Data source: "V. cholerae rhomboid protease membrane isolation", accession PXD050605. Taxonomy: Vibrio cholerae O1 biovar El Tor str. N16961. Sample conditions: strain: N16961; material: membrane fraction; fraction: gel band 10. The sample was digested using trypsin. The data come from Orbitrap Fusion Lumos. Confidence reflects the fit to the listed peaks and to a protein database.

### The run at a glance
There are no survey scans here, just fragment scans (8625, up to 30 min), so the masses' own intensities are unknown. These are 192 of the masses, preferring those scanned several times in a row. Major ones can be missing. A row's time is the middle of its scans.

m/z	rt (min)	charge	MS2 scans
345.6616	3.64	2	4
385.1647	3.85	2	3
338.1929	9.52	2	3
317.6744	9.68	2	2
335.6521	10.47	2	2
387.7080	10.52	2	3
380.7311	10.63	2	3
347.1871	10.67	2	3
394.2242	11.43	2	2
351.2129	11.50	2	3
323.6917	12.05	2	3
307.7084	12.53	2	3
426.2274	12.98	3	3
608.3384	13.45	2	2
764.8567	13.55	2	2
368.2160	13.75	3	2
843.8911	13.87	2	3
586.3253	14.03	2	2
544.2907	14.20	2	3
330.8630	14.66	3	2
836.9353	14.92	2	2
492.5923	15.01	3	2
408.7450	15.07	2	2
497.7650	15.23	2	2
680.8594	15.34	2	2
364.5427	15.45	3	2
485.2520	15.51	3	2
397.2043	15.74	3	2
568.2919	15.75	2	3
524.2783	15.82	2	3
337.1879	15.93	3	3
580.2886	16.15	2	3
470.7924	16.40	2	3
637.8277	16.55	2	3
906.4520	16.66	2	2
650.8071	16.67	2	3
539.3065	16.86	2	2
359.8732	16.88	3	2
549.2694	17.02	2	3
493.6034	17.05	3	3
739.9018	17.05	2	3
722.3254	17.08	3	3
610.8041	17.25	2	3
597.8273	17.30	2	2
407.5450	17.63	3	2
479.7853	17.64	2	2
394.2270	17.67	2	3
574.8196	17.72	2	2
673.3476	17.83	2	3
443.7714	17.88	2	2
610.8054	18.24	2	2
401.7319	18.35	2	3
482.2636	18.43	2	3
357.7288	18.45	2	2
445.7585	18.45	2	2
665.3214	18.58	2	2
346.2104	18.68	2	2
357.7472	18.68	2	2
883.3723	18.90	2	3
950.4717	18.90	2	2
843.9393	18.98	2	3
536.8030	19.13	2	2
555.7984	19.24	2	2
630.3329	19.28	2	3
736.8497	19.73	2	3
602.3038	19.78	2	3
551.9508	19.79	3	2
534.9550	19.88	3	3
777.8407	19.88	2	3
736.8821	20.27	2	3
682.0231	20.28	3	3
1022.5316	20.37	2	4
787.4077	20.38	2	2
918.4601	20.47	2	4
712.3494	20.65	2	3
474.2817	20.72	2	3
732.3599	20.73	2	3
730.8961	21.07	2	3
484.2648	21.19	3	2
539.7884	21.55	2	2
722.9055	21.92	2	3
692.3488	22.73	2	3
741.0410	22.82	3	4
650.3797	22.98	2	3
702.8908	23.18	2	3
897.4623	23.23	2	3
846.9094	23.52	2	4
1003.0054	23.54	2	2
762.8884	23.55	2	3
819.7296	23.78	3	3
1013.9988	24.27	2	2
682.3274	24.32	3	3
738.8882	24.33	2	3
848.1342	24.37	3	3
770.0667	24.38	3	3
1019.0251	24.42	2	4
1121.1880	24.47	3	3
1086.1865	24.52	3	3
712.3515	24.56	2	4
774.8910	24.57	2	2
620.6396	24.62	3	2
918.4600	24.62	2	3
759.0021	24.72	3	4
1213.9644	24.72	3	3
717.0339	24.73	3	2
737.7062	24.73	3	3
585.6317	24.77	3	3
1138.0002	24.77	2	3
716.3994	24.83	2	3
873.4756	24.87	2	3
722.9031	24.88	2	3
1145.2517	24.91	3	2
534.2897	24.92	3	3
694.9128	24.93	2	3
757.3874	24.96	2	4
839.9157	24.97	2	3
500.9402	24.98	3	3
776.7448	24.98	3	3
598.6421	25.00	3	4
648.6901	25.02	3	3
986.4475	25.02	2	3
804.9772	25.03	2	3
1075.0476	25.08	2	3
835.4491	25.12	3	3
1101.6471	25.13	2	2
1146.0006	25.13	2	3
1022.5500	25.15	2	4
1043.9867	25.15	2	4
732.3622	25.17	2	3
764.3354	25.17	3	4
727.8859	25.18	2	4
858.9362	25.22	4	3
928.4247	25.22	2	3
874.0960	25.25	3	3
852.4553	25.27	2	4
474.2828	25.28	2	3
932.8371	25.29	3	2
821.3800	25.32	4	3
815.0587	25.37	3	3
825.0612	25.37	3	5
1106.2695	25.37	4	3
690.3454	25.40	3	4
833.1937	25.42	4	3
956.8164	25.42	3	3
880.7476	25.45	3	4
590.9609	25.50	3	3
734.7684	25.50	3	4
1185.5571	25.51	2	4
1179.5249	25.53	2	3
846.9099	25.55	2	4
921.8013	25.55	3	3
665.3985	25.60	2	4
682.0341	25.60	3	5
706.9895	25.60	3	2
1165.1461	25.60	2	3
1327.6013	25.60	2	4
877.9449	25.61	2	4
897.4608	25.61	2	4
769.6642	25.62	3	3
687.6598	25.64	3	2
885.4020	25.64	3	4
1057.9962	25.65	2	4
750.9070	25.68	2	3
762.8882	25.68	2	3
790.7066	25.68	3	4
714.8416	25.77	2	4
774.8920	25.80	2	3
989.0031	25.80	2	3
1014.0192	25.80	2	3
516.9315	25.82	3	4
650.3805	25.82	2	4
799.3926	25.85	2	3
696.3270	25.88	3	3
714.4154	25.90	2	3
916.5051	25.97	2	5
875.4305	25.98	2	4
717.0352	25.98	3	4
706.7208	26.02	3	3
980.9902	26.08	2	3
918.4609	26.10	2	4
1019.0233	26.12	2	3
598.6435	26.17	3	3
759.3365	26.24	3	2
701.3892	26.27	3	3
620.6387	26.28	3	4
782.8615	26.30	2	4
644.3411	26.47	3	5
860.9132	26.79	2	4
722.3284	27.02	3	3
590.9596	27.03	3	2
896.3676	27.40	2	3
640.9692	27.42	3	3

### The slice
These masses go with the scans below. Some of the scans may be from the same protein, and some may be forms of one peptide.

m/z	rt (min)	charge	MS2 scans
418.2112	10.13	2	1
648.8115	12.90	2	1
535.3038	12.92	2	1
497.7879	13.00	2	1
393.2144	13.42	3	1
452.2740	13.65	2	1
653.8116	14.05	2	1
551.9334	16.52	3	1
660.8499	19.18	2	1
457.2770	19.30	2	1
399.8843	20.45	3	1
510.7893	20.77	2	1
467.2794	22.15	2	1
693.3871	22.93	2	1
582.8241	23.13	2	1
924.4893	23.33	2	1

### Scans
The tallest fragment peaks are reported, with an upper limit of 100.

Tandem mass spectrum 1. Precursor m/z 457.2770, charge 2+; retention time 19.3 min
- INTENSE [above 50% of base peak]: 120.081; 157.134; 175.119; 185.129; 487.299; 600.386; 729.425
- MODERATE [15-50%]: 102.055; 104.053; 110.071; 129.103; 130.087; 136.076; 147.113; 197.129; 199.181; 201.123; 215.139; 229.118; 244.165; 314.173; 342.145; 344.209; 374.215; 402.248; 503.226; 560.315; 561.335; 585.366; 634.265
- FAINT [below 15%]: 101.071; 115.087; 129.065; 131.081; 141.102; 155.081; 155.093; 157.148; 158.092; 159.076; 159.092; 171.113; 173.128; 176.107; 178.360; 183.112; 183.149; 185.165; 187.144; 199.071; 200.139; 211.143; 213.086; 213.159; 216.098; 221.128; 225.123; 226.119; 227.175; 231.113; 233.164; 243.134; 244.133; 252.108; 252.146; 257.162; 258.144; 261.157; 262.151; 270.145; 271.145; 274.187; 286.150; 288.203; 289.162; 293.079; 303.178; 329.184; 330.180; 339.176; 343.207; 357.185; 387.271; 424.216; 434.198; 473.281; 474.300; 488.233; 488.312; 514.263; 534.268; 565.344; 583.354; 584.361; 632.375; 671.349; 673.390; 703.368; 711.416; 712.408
Peak annotations: 101.071 imm(Q) | 102.055 imm(E) | 157.134 a2 | 158.092 y1-NH3 | 175.119 y1 | 185.129 b2 | 286.150 y2-NH3 | 303.178 y2 | 314.173 b3 | 357.185 y3-NH3 | 374.215 y3 | 487.299 y4 | 583.354 y5-NH3 | 600.386 y5 | 711.416 y6-H2O | 712.408 y6-NH3 | 729.425 y6
Matches: {"ALELLAQR": "99%"}
Source protein: Glutaminase (glsA, Q9KUR1)

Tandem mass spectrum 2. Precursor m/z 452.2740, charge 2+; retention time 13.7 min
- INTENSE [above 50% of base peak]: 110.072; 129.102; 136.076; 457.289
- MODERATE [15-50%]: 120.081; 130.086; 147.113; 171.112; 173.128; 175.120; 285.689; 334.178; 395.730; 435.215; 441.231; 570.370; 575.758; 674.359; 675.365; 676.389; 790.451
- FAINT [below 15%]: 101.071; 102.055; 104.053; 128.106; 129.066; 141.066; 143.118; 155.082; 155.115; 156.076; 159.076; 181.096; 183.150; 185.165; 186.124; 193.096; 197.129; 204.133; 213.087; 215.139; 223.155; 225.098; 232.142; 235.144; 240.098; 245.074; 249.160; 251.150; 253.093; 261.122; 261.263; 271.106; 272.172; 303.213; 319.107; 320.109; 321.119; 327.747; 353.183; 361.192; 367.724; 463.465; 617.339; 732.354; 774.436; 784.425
Peak annotations: 136.076 imm(Y) | 143.118 a2 | 171.112 b2 | 175.120 y1 | 272.172 y2 | 285.689 y5++ | 334.178 b3 | 395.730 y7++ | 457.289 y4 | 570.370 y5 | 790.451 y7
Matches: {"LGYIGKPR": "98%"}
Source protein: Inner membrane protein (VC_0153, Q9KVJ1)

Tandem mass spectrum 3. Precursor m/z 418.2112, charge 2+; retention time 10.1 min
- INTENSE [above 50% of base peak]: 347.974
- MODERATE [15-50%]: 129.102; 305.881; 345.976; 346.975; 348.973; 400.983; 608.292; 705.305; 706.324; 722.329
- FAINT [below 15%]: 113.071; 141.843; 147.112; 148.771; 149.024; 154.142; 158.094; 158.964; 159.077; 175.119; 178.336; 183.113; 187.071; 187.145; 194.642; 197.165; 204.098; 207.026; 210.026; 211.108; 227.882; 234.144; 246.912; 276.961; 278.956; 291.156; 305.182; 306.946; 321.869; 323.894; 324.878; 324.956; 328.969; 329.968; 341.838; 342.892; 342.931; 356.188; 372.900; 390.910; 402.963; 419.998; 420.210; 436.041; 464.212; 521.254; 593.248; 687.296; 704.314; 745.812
Peak annotations: 129.102 y1-H2O | 147.112 y1 | 211.108 b2-NH3 | 234.144 y2 | 305.182 y3 | 420.210 y4 | 521.254 y5 | 608.292 y6 | 704.314 y7-H2O | 705.305 y7-NH3 | 722.329 y7
Matches: {"INSTDASK": "99%"}
Source protein: Uncharacterized protein (VC_A0405, Q9KMF5)

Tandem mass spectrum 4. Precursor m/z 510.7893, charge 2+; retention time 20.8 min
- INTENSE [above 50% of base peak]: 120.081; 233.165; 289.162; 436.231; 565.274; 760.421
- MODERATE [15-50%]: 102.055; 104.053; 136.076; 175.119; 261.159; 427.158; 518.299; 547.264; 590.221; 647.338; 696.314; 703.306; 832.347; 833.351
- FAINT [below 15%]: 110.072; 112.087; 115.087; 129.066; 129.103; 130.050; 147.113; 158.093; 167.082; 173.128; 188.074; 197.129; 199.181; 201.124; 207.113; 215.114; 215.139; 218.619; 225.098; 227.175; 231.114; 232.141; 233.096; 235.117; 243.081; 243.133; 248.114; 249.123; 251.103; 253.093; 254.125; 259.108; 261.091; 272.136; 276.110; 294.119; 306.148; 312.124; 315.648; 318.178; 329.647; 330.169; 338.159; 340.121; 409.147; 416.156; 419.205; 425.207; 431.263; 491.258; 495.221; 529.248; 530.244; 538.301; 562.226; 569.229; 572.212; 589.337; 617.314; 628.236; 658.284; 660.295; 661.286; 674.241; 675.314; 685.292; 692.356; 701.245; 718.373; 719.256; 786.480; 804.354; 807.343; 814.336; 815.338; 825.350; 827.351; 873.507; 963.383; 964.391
Peak annotations: 102.055 imm(E) | 120.081 imm(F) | 129.103 y1-H2O | 147.113 y1 | 233.165 a2 | 261.159 b2 | 318.178 y3 | 330.169 LES internal | 431.263 y4 | 518.299 y5 | 647.338 y6 | 760.421 b7 | 873.507 y8
Matches: {"FILESIGNK": "99%"}
Source protein: Uncharacterized protein (VC_A0405, Q9KMF5)
Apparently also in the isolation window: SSHDYLEMEFGGR (3+, m/z 509.89): 175.119 y1 | 232.141 y2 | 289.162 y3 | 427.158 b4 | 436.231 y4 | 565.274 y5 | 590.221 b5 | 696.314 y6 | 703.306 b6 | 832.347 b7

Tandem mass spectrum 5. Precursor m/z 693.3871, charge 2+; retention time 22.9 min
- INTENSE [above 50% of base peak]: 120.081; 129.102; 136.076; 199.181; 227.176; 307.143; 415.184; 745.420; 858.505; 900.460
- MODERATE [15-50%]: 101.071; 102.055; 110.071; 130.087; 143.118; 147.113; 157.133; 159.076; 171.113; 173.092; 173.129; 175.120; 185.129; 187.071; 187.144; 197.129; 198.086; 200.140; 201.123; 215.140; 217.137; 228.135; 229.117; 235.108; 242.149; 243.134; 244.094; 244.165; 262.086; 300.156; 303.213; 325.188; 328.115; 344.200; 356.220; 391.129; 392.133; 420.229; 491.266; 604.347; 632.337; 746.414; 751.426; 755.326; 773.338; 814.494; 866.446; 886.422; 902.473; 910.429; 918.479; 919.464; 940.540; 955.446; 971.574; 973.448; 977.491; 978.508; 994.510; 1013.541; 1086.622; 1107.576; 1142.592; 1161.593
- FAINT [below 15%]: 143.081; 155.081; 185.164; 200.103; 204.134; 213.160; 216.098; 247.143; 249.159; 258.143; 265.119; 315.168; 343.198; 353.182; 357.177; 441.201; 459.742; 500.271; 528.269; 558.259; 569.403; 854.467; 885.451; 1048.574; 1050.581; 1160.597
Peak annotations: 159.076 a2 | 175.120 y1 | 187.071 b2 | 300.156 b3 | 303.213 y2 | 415.184 b4 | 500.271 a5 | 528.269 b5 | 632.337 y5 | 745.420 y6 | 858.505 y7 | 1086.622 y9
Matches: {"DALDIIIDDVKR": "99%"}
Source protein: Uncharacterized protein (VC_A0405, Q9KMF5)

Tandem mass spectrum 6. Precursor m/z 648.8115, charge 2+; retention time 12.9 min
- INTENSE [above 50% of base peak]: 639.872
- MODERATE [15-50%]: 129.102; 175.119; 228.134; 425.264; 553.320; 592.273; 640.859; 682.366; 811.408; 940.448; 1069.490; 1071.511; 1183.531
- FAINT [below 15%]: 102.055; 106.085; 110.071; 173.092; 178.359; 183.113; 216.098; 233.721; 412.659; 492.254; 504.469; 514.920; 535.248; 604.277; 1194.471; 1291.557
Peak annotations: 102.055 imm(E) | 110.071 imm(H) | 175.119 y1 | 228.134 b2 | 425.264 y3 | 535.248 y8++ | 553.320 y4 | 592.273 y9++ | 682.366 y5 | 811.408 y6 | 940.448 y7 | 1069.490 y8 | 1183.531 y9
Matches: {"LNEEEEQHLR": "99%"}
Source protein: Bifunctional uridylyltransferase/uridylyl-removing enzyme (glnD, Q9KPV0)

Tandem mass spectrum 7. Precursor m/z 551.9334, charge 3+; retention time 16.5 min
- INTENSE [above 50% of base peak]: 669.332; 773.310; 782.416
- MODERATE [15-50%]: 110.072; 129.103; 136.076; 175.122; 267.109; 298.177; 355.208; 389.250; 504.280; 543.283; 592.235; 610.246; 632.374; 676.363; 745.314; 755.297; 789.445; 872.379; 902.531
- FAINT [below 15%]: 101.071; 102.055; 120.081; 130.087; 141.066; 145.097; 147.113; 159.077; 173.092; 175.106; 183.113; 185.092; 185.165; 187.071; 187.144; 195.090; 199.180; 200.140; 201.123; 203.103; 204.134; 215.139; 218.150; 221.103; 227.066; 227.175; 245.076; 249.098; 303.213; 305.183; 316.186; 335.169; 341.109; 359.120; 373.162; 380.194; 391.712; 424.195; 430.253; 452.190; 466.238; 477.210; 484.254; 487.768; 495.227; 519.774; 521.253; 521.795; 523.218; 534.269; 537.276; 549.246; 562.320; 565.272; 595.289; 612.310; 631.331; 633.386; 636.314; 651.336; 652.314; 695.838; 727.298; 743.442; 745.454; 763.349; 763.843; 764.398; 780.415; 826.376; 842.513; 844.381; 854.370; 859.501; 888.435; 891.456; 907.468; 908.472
Peak annotations: 101.071 imm(Q) | 102.055 a1 | 110.072 imm(H) | 129.103 y1-H2O | 130.087 y1-NH3 | 136.076 imm(Y) | 147.113 y1 | 200.140 y2-H2O | 201.123 y2-NH3 | 218.150 y2 | 249.098 b2-H2O | 267.109 b2 | 335.169 y6++ | 355.208 y3 | 380.194 b3 | 391.712 y7++ | 452.190 GQEH internal | 466.238 y4-H2O | 477.210 b4-H2O | 484.254 y4 | 592.235 b5-H2O | 595.289 y5-NH3 | 610.246 b5 | 612.310 y5 | 669.332 y6 | 745.314 a6 | 755.297 b6-H2O | 764.398 y7-H2O | 773.310 b6 | 782.416 y7 | 844.381 a7 | 854.370 b7-H2O | 872.379 b7
Matches: {"EHLDDYVIGQEHAK": "99%"}
Source protein: ATP-dependent Clp protease ATP-binding subunit ClpX (clpX, Q9KQS7)

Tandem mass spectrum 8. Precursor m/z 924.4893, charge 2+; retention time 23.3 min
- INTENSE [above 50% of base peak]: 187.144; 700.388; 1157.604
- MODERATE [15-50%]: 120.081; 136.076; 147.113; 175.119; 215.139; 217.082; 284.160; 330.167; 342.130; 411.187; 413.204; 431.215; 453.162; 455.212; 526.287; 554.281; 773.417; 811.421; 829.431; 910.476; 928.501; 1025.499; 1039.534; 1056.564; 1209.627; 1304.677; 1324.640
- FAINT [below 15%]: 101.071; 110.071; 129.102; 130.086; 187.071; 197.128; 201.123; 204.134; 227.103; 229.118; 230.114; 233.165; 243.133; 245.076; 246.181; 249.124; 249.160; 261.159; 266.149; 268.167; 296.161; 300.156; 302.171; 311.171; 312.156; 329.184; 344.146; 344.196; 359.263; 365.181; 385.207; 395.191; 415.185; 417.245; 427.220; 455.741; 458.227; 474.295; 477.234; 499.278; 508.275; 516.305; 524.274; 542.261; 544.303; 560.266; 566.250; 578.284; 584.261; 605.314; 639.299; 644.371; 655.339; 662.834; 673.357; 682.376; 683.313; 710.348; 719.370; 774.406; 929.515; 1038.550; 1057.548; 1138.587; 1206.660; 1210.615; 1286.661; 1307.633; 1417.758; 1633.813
Peak annotations: 101.071 imm(Q) | 120.081 imm(F) | 129.102 y1-H2O | 130.086 y1-NH3 | 147.113 y1 | 187.144 a2 | 197.128 b2-H2O | 201.123 LS internal | 215.139 b2 | 217.082 SE internal | 227.103 EP internal | 229.118 VE internal | 230.114 TQ internal | 233.165 LF-CO internal | 243.133 EL internal | 245.076 ED internal | 246.181 y2 | 249.124 FT internal | 261.159 LF internal | 284.160 b3-H2O | 302.171 b3 | 311.171 TQV-H2O internal | 312.156 LSE-H2O internal | 329.184 TQV internal | 330.167 LSE internal | 342.130 PED internal | 359.263 y3 | 413.204 b4-H2O | 431.215 b4 | 455.212 VEPE internal | 458.227 TQVE internal | 474.295 y4 | 477.234 SELF internal | 516.305 a5 | 526.287 b5-H2O | 544.303 b5 | 554.281 PEDLV internal | 673.357 b6-H2O | 682.376 y6-H2O | 700.388 y6 | 774.406 b7-H2O | 811.421 y7-H2O | 829.431 y7 | 928.501 y8 | 1038.550 y9-H2O | 1039.534 y9-NH3 | 1056.564 y9 | 1157.604 y10 | 1286.661 y11-H2O | 1304.677 y11 | 1417.758 y12
Matches: {"TLSELFTQVEPEDLVK": "99%"}
Source protein: ATP-dependent Clp protease ATP-binding subunit ClpX (clpX, Q9KQS7)

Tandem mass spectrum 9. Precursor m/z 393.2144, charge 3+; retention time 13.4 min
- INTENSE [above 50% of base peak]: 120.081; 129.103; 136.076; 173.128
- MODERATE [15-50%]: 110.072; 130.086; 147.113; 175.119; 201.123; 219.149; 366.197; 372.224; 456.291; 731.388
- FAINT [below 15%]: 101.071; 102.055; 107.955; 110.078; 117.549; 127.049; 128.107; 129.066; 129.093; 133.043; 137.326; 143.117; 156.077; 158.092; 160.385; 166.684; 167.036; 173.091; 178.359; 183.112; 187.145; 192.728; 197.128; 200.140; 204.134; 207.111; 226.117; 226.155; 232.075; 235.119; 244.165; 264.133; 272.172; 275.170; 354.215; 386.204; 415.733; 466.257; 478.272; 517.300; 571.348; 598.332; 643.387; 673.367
Peak annotations: 120.081 imm(F) | 129.103 y1-H2O | 130.086 y1-NH3 | 133.043 imm(C(cam)) | 147.113 y1 | 204.134 y2 | 219.149 a2 | 226.117 PAG internal | 275.170 y3 | 354.215 y4-H2O | 366.197 y7++ | 372.224 y4 | 415.733 y8++ | 466.257 y9++ | 731.388 y7
Matches: {"FVTVC(cam)AKPAGK": "90%"}

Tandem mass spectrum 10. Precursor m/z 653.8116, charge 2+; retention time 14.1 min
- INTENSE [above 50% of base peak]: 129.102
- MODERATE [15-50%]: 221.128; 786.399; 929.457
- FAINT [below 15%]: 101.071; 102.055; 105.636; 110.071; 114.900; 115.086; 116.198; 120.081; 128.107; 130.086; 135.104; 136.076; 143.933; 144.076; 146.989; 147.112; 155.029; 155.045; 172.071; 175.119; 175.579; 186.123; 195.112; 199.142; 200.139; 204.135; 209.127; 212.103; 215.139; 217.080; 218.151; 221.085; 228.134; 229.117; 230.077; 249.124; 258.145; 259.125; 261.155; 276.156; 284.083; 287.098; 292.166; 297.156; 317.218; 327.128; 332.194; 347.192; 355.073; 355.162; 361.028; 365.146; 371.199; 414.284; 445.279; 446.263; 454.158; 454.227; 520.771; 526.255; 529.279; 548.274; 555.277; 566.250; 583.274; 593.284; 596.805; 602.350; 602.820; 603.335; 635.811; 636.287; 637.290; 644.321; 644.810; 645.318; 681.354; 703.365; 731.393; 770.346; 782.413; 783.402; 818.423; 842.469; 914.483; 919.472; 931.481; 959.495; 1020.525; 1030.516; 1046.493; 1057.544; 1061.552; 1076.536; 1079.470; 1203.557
Peak annotations: 102.055 imm(E) | 129.102 y1-H2O | 130.086 y1-NH3 | 144.076 a2 | 147.112 y1 | 155.045 b2-NH3 | 172.071 b2 | 186.123 y2-H2O | 204.135 y2 | 287.098 b3 | 317.218 y3 | 446.263 y4 | 602.350 y6 | 644.810 p-H2O++ | 645.318 p-H2O++ M+1 | 731.393 y7 | 818.423 y8 | 919.472 y9 | 1020.525 y10
Matches: {"NGDTTSEGVELGK": "99%"}
Source protein: ATP-dependent Clp protease ATP-binding subunit ClpX (clpX, Q9KQS7)

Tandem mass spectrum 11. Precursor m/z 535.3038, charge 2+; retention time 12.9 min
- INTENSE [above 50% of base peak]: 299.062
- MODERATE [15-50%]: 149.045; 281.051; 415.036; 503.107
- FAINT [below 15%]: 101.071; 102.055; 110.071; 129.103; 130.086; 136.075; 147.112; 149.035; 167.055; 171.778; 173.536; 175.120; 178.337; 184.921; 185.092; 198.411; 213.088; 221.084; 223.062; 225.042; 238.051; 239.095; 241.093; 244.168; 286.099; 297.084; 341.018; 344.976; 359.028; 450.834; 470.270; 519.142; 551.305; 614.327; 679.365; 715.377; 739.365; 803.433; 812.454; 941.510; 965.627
Peak annotations: 102.055 imm(E) | 175.120 y1 | 470.270 y4 | 679.365 b7-H2O | 812.454 y8 | 941.510 y9
Matches: {"KESAALPTPR": "90%"}
Source protein: ATP-dependent Clp protease ATP-binding subunit ClpX (clpX, Q9KQS7)

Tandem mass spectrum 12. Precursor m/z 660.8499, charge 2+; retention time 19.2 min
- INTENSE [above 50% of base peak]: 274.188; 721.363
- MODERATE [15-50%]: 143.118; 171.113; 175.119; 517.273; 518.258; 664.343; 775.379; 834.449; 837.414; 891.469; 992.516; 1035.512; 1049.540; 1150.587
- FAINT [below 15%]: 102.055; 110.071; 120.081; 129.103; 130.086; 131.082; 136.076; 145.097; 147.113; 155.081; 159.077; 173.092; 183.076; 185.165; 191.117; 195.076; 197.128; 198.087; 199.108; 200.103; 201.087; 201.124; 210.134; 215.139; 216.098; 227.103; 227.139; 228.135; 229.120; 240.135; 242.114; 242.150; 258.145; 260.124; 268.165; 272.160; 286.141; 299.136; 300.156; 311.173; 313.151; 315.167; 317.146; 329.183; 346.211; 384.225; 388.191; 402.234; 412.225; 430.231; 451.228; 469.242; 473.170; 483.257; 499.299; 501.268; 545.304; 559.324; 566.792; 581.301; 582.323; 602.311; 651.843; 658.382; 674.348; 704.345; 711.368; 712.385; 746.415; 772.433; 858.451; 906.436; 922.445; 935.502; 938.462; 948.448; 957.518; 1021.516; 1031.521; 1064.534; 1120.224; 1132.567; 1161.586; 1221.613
Peak annotations: 120.081 imm(F) | 143.118 a2 | 145.097 AT-CO internal | 155.081 AT-H2O internal | 171.113 b2 | 173.092 AT internal | 175.119 y1 | 198.087 GTG-H2O internal | 216.098 GTG internal | 228.135 GIG internal | 242.114 TGT-H2O internal | 260.124 TGT internal | 272.160 b3 | 274.188 y2 | 286.141 ADV internal | 311.173 b4-H2O | 317.146 TGTG internal | 329.183 b4 | 402.234 a5 | 430.231 b5 | 469.242 b6-H2O | 517.273 y5 | 566.792 y12-H2O++ | 582.323 b7-H2O | 602.311 y13-H2O++ | 651.843 p-H2O++ | 664.343 y6 | 721.363 y7 | 834.449 y8 | 891.469 y9 | 992.516 y10 | 1031.521 y11-H2O | 1049.540 y11 | 1132.567 y12-H2O | 1150.587 y12 | 1221.613 y13
Matches: {"VATGTGIGFGADVR": "99%"}
Source protein: ATP-dependent Clp protease ATP-binding subunit ClpX (clpX, Q9KQS7)
Apparently also in the isolation window: GTPEYNIALGER (2+, m/z 660.33): 159.077 b2 | 545.304 y5 | 772.433 y7 | 1064.534 y9 | 1161.586 y10

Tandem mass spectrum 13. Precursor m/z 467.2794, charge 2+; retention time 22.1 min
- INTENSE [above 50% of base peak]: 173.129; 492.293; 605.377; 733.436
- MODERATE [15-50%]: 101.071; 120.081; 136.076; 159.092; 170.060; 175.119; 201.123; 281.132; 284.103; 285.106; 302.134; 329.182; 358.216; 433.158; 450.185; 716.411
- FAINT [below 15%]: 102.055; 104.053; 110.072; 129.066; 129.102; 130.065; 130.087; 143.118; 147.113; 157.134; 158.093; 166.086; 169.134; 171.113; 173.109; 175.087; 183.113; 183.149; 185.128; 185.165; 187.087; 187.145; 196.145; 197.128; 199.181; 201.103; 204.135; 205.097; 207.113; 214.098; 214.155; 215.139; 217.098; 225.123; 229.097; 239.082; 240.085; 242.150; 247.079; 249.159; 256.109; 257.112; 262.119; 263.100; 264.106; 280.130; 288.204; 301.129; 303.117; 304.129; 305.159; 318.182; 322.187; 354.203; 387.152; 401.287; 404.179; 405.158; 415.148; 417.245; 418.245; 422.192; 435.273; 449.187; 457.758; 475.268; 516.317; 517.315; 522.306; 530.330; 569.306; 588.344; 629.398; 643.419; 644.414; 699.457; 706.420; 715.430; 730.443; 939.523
Peak annotations: 101.071 imm(Q) | 120.081 imm(F) | 158.093 y1-NH3 | 173.129 a2 | 175.119 y1 | 183.113 b2-H2O | 201.123 b2 | 305.159 y2-NH3 | 318.182 GLF internal | 322.187 y2 | 329.182 b3 | 418.245 y3-NH3 | 435.273 y3 | 475.268 y4-NH3 | 492.293 y4 | 605.377 y5 | 716.411 y6-NH3 | 733.436 y6
Matches: {"SLQIGLFR": "99%"}
Source protein: Transcriptional regulator, MerR family (VC_A0056, Q9KNA9)

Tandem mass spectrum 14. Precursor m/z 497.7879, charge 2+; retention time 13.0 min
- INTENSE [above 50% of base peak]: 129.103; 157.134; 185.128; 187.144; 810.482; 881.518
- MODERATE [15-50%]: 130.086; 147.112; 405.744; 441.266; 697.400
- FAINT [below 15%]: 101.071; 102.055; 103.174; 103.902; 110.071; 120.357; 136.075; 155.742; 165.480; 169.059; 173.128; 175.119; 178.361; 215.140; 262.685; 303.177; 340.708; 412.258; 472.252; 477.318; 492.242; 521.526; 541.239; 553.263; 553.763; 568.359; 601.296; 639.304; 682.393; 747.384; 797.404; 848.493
Peak annotations: no assignments
Matches: unassigned

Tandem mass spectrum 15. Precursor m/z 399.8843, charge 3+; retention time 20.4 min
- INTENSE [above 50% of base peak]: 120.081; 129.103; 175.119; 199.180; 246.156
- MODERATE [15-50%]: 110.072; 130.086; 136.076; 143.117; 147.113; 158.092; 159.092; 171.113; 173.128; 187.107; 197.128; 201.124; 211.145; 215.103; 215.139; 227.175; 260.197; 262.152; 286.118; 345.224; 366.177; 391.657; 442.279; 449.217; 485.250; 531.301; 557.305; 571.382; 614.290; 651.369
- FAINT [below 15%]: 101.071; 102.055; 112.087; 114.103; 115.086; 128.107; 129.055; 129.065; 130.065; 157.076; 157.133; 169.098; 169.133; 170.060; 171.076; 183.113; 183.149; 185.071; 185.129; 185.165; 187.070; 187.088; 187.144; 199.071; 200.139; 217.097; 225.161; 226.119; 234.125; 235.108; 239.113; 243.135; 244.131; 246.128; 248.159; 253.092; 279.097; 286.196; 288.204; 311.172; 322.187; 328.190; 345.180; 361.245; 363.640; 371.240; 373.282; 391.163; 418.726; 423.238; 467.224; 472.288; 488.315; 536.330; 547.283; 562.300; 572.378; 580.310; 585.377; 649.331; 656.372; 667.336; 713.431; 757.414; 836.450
Peak annotations: 110.072 imm(H) | 112.087 imm(R-NH3) | 158.092 y1-NH3 | 159.092 imm(W) | 175.119 y1 | 201.124 a2 | 246.156 y2 | 345.224 y3 | 366.177 b3 | 449.217 b4-H2O | 467.224 b4 | 531.301 y4 | 562.300 b5-H2O | 580.310 b5 | 649.331 b6-H2O | 667.336 b6
Matches: {"DIHTLSWVAR": "99%"}
Source protein: Bifunctional uridylyltransferase/uridylyl-removing enzyme (glnD, Q9KPV0)

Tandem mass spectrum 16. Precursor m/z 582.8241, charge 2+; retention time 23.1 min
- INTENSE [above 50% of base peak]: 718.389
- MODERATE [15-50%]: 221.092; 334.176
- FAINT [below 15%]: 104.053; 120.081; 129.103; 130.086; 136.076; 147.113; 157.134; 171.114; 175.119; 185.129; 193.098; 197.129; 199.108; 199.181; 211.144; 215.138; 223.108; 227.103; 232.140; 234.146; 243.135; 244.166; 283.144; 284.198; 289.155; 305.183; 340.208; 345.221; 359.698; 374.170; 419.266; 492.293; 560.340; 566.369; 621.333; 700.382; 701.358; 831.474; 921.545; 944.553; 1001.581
Peak annotations: 120.081 imm(F) | 136.076 imm(Y) | 171.114 GL internal | 175.119 y1 | 193.098 a2 | 199.108 PE-CO internal | 211.144 IP internal | 221.092 b2 | 227.103 PE internal | 232.140 y2 | 284.198 GLI internal | 334.176 b3 | 345.221 y3 | 359.698 y6++ | 374.170 PEF internal | 492.293 y4 | 621.333 y5 | 700.382 y6-H2O | 701.358 y6-NH3 | 718.389 y6 | 831.474 y7 | 944.553 y8 | 1001.581 y9
Matches: {"YGLIPEFIGR": "99%"}
Source protein: ATP-dependent Clp protease ATP-binding subunit ClpX (clpX, Q9KQS7)

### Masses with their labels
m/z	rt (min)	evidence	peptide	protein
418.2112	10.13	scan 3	INSTDASK	Uncharacterized protein (Q9KMF5)
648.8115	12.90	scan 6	LNEEEEQHLR	glnD
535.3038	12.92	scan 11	KESAALPTPR	clpX
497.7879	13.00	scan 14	unassigned	-
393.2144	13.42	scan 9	FVTVC(cam)AKPAGK	-
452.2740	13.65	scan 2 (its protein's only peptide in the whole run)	LGYIGKPR	Inner membrane protein (Q9KVJ1) (rests on one peptide)
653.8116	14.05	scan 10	NGDTTSEGVELGK	clpX
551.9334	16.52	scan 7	EHLDDYVIGQEHAK	clpX
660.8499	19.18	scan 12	VATGTGIGFGADVR	clpX
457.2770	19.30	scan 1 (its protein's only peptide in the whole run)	ALELLAQR	glsA (rests on one peptide)
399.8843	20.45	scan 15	DIHTLSWVAR	glnD
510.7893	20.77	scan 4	FILESIGNK	Uncharacterized protein (Q9KMF5)
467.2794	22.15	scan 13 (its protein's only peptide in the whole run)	SLQIGLFR	Transcriptional regulator, MerR family (Q9KNA9) (rests on one peptide)
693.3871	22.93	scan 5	DALDIIIDDVKR	Uncharacterized protein (Q9KMF5)
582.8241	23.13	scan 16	YGLIPEFIGR	clpX
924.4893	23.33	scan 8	TLSELFTQVEPEDLVK	clpX

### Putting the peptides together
- Scans 3, 4 and 5: 3 peptides of Uncharacterized protein (VC_A0405, Q9KMF5). These scans cover residues 55-62, 91-99 and 123-134 of its 206 residues.
- Scans 6 and 15: 2 peptides of Bifunctional uridylyltransferase/uridylyl-removing enzyme (glnD, Q9KPV0). These scans cover residues 211-220 and 852-861 of its 876 residues.
- Scans 7, 8, 10, 11, 12 and 16: 6 peptides of ATP-dependent Clp protease ATP-binding subunit ClpX (clpX, Q9KQS7). These scans cover residues 60-69, 73-86, 102-114, 264-277 and 284-309 of its 426 residues.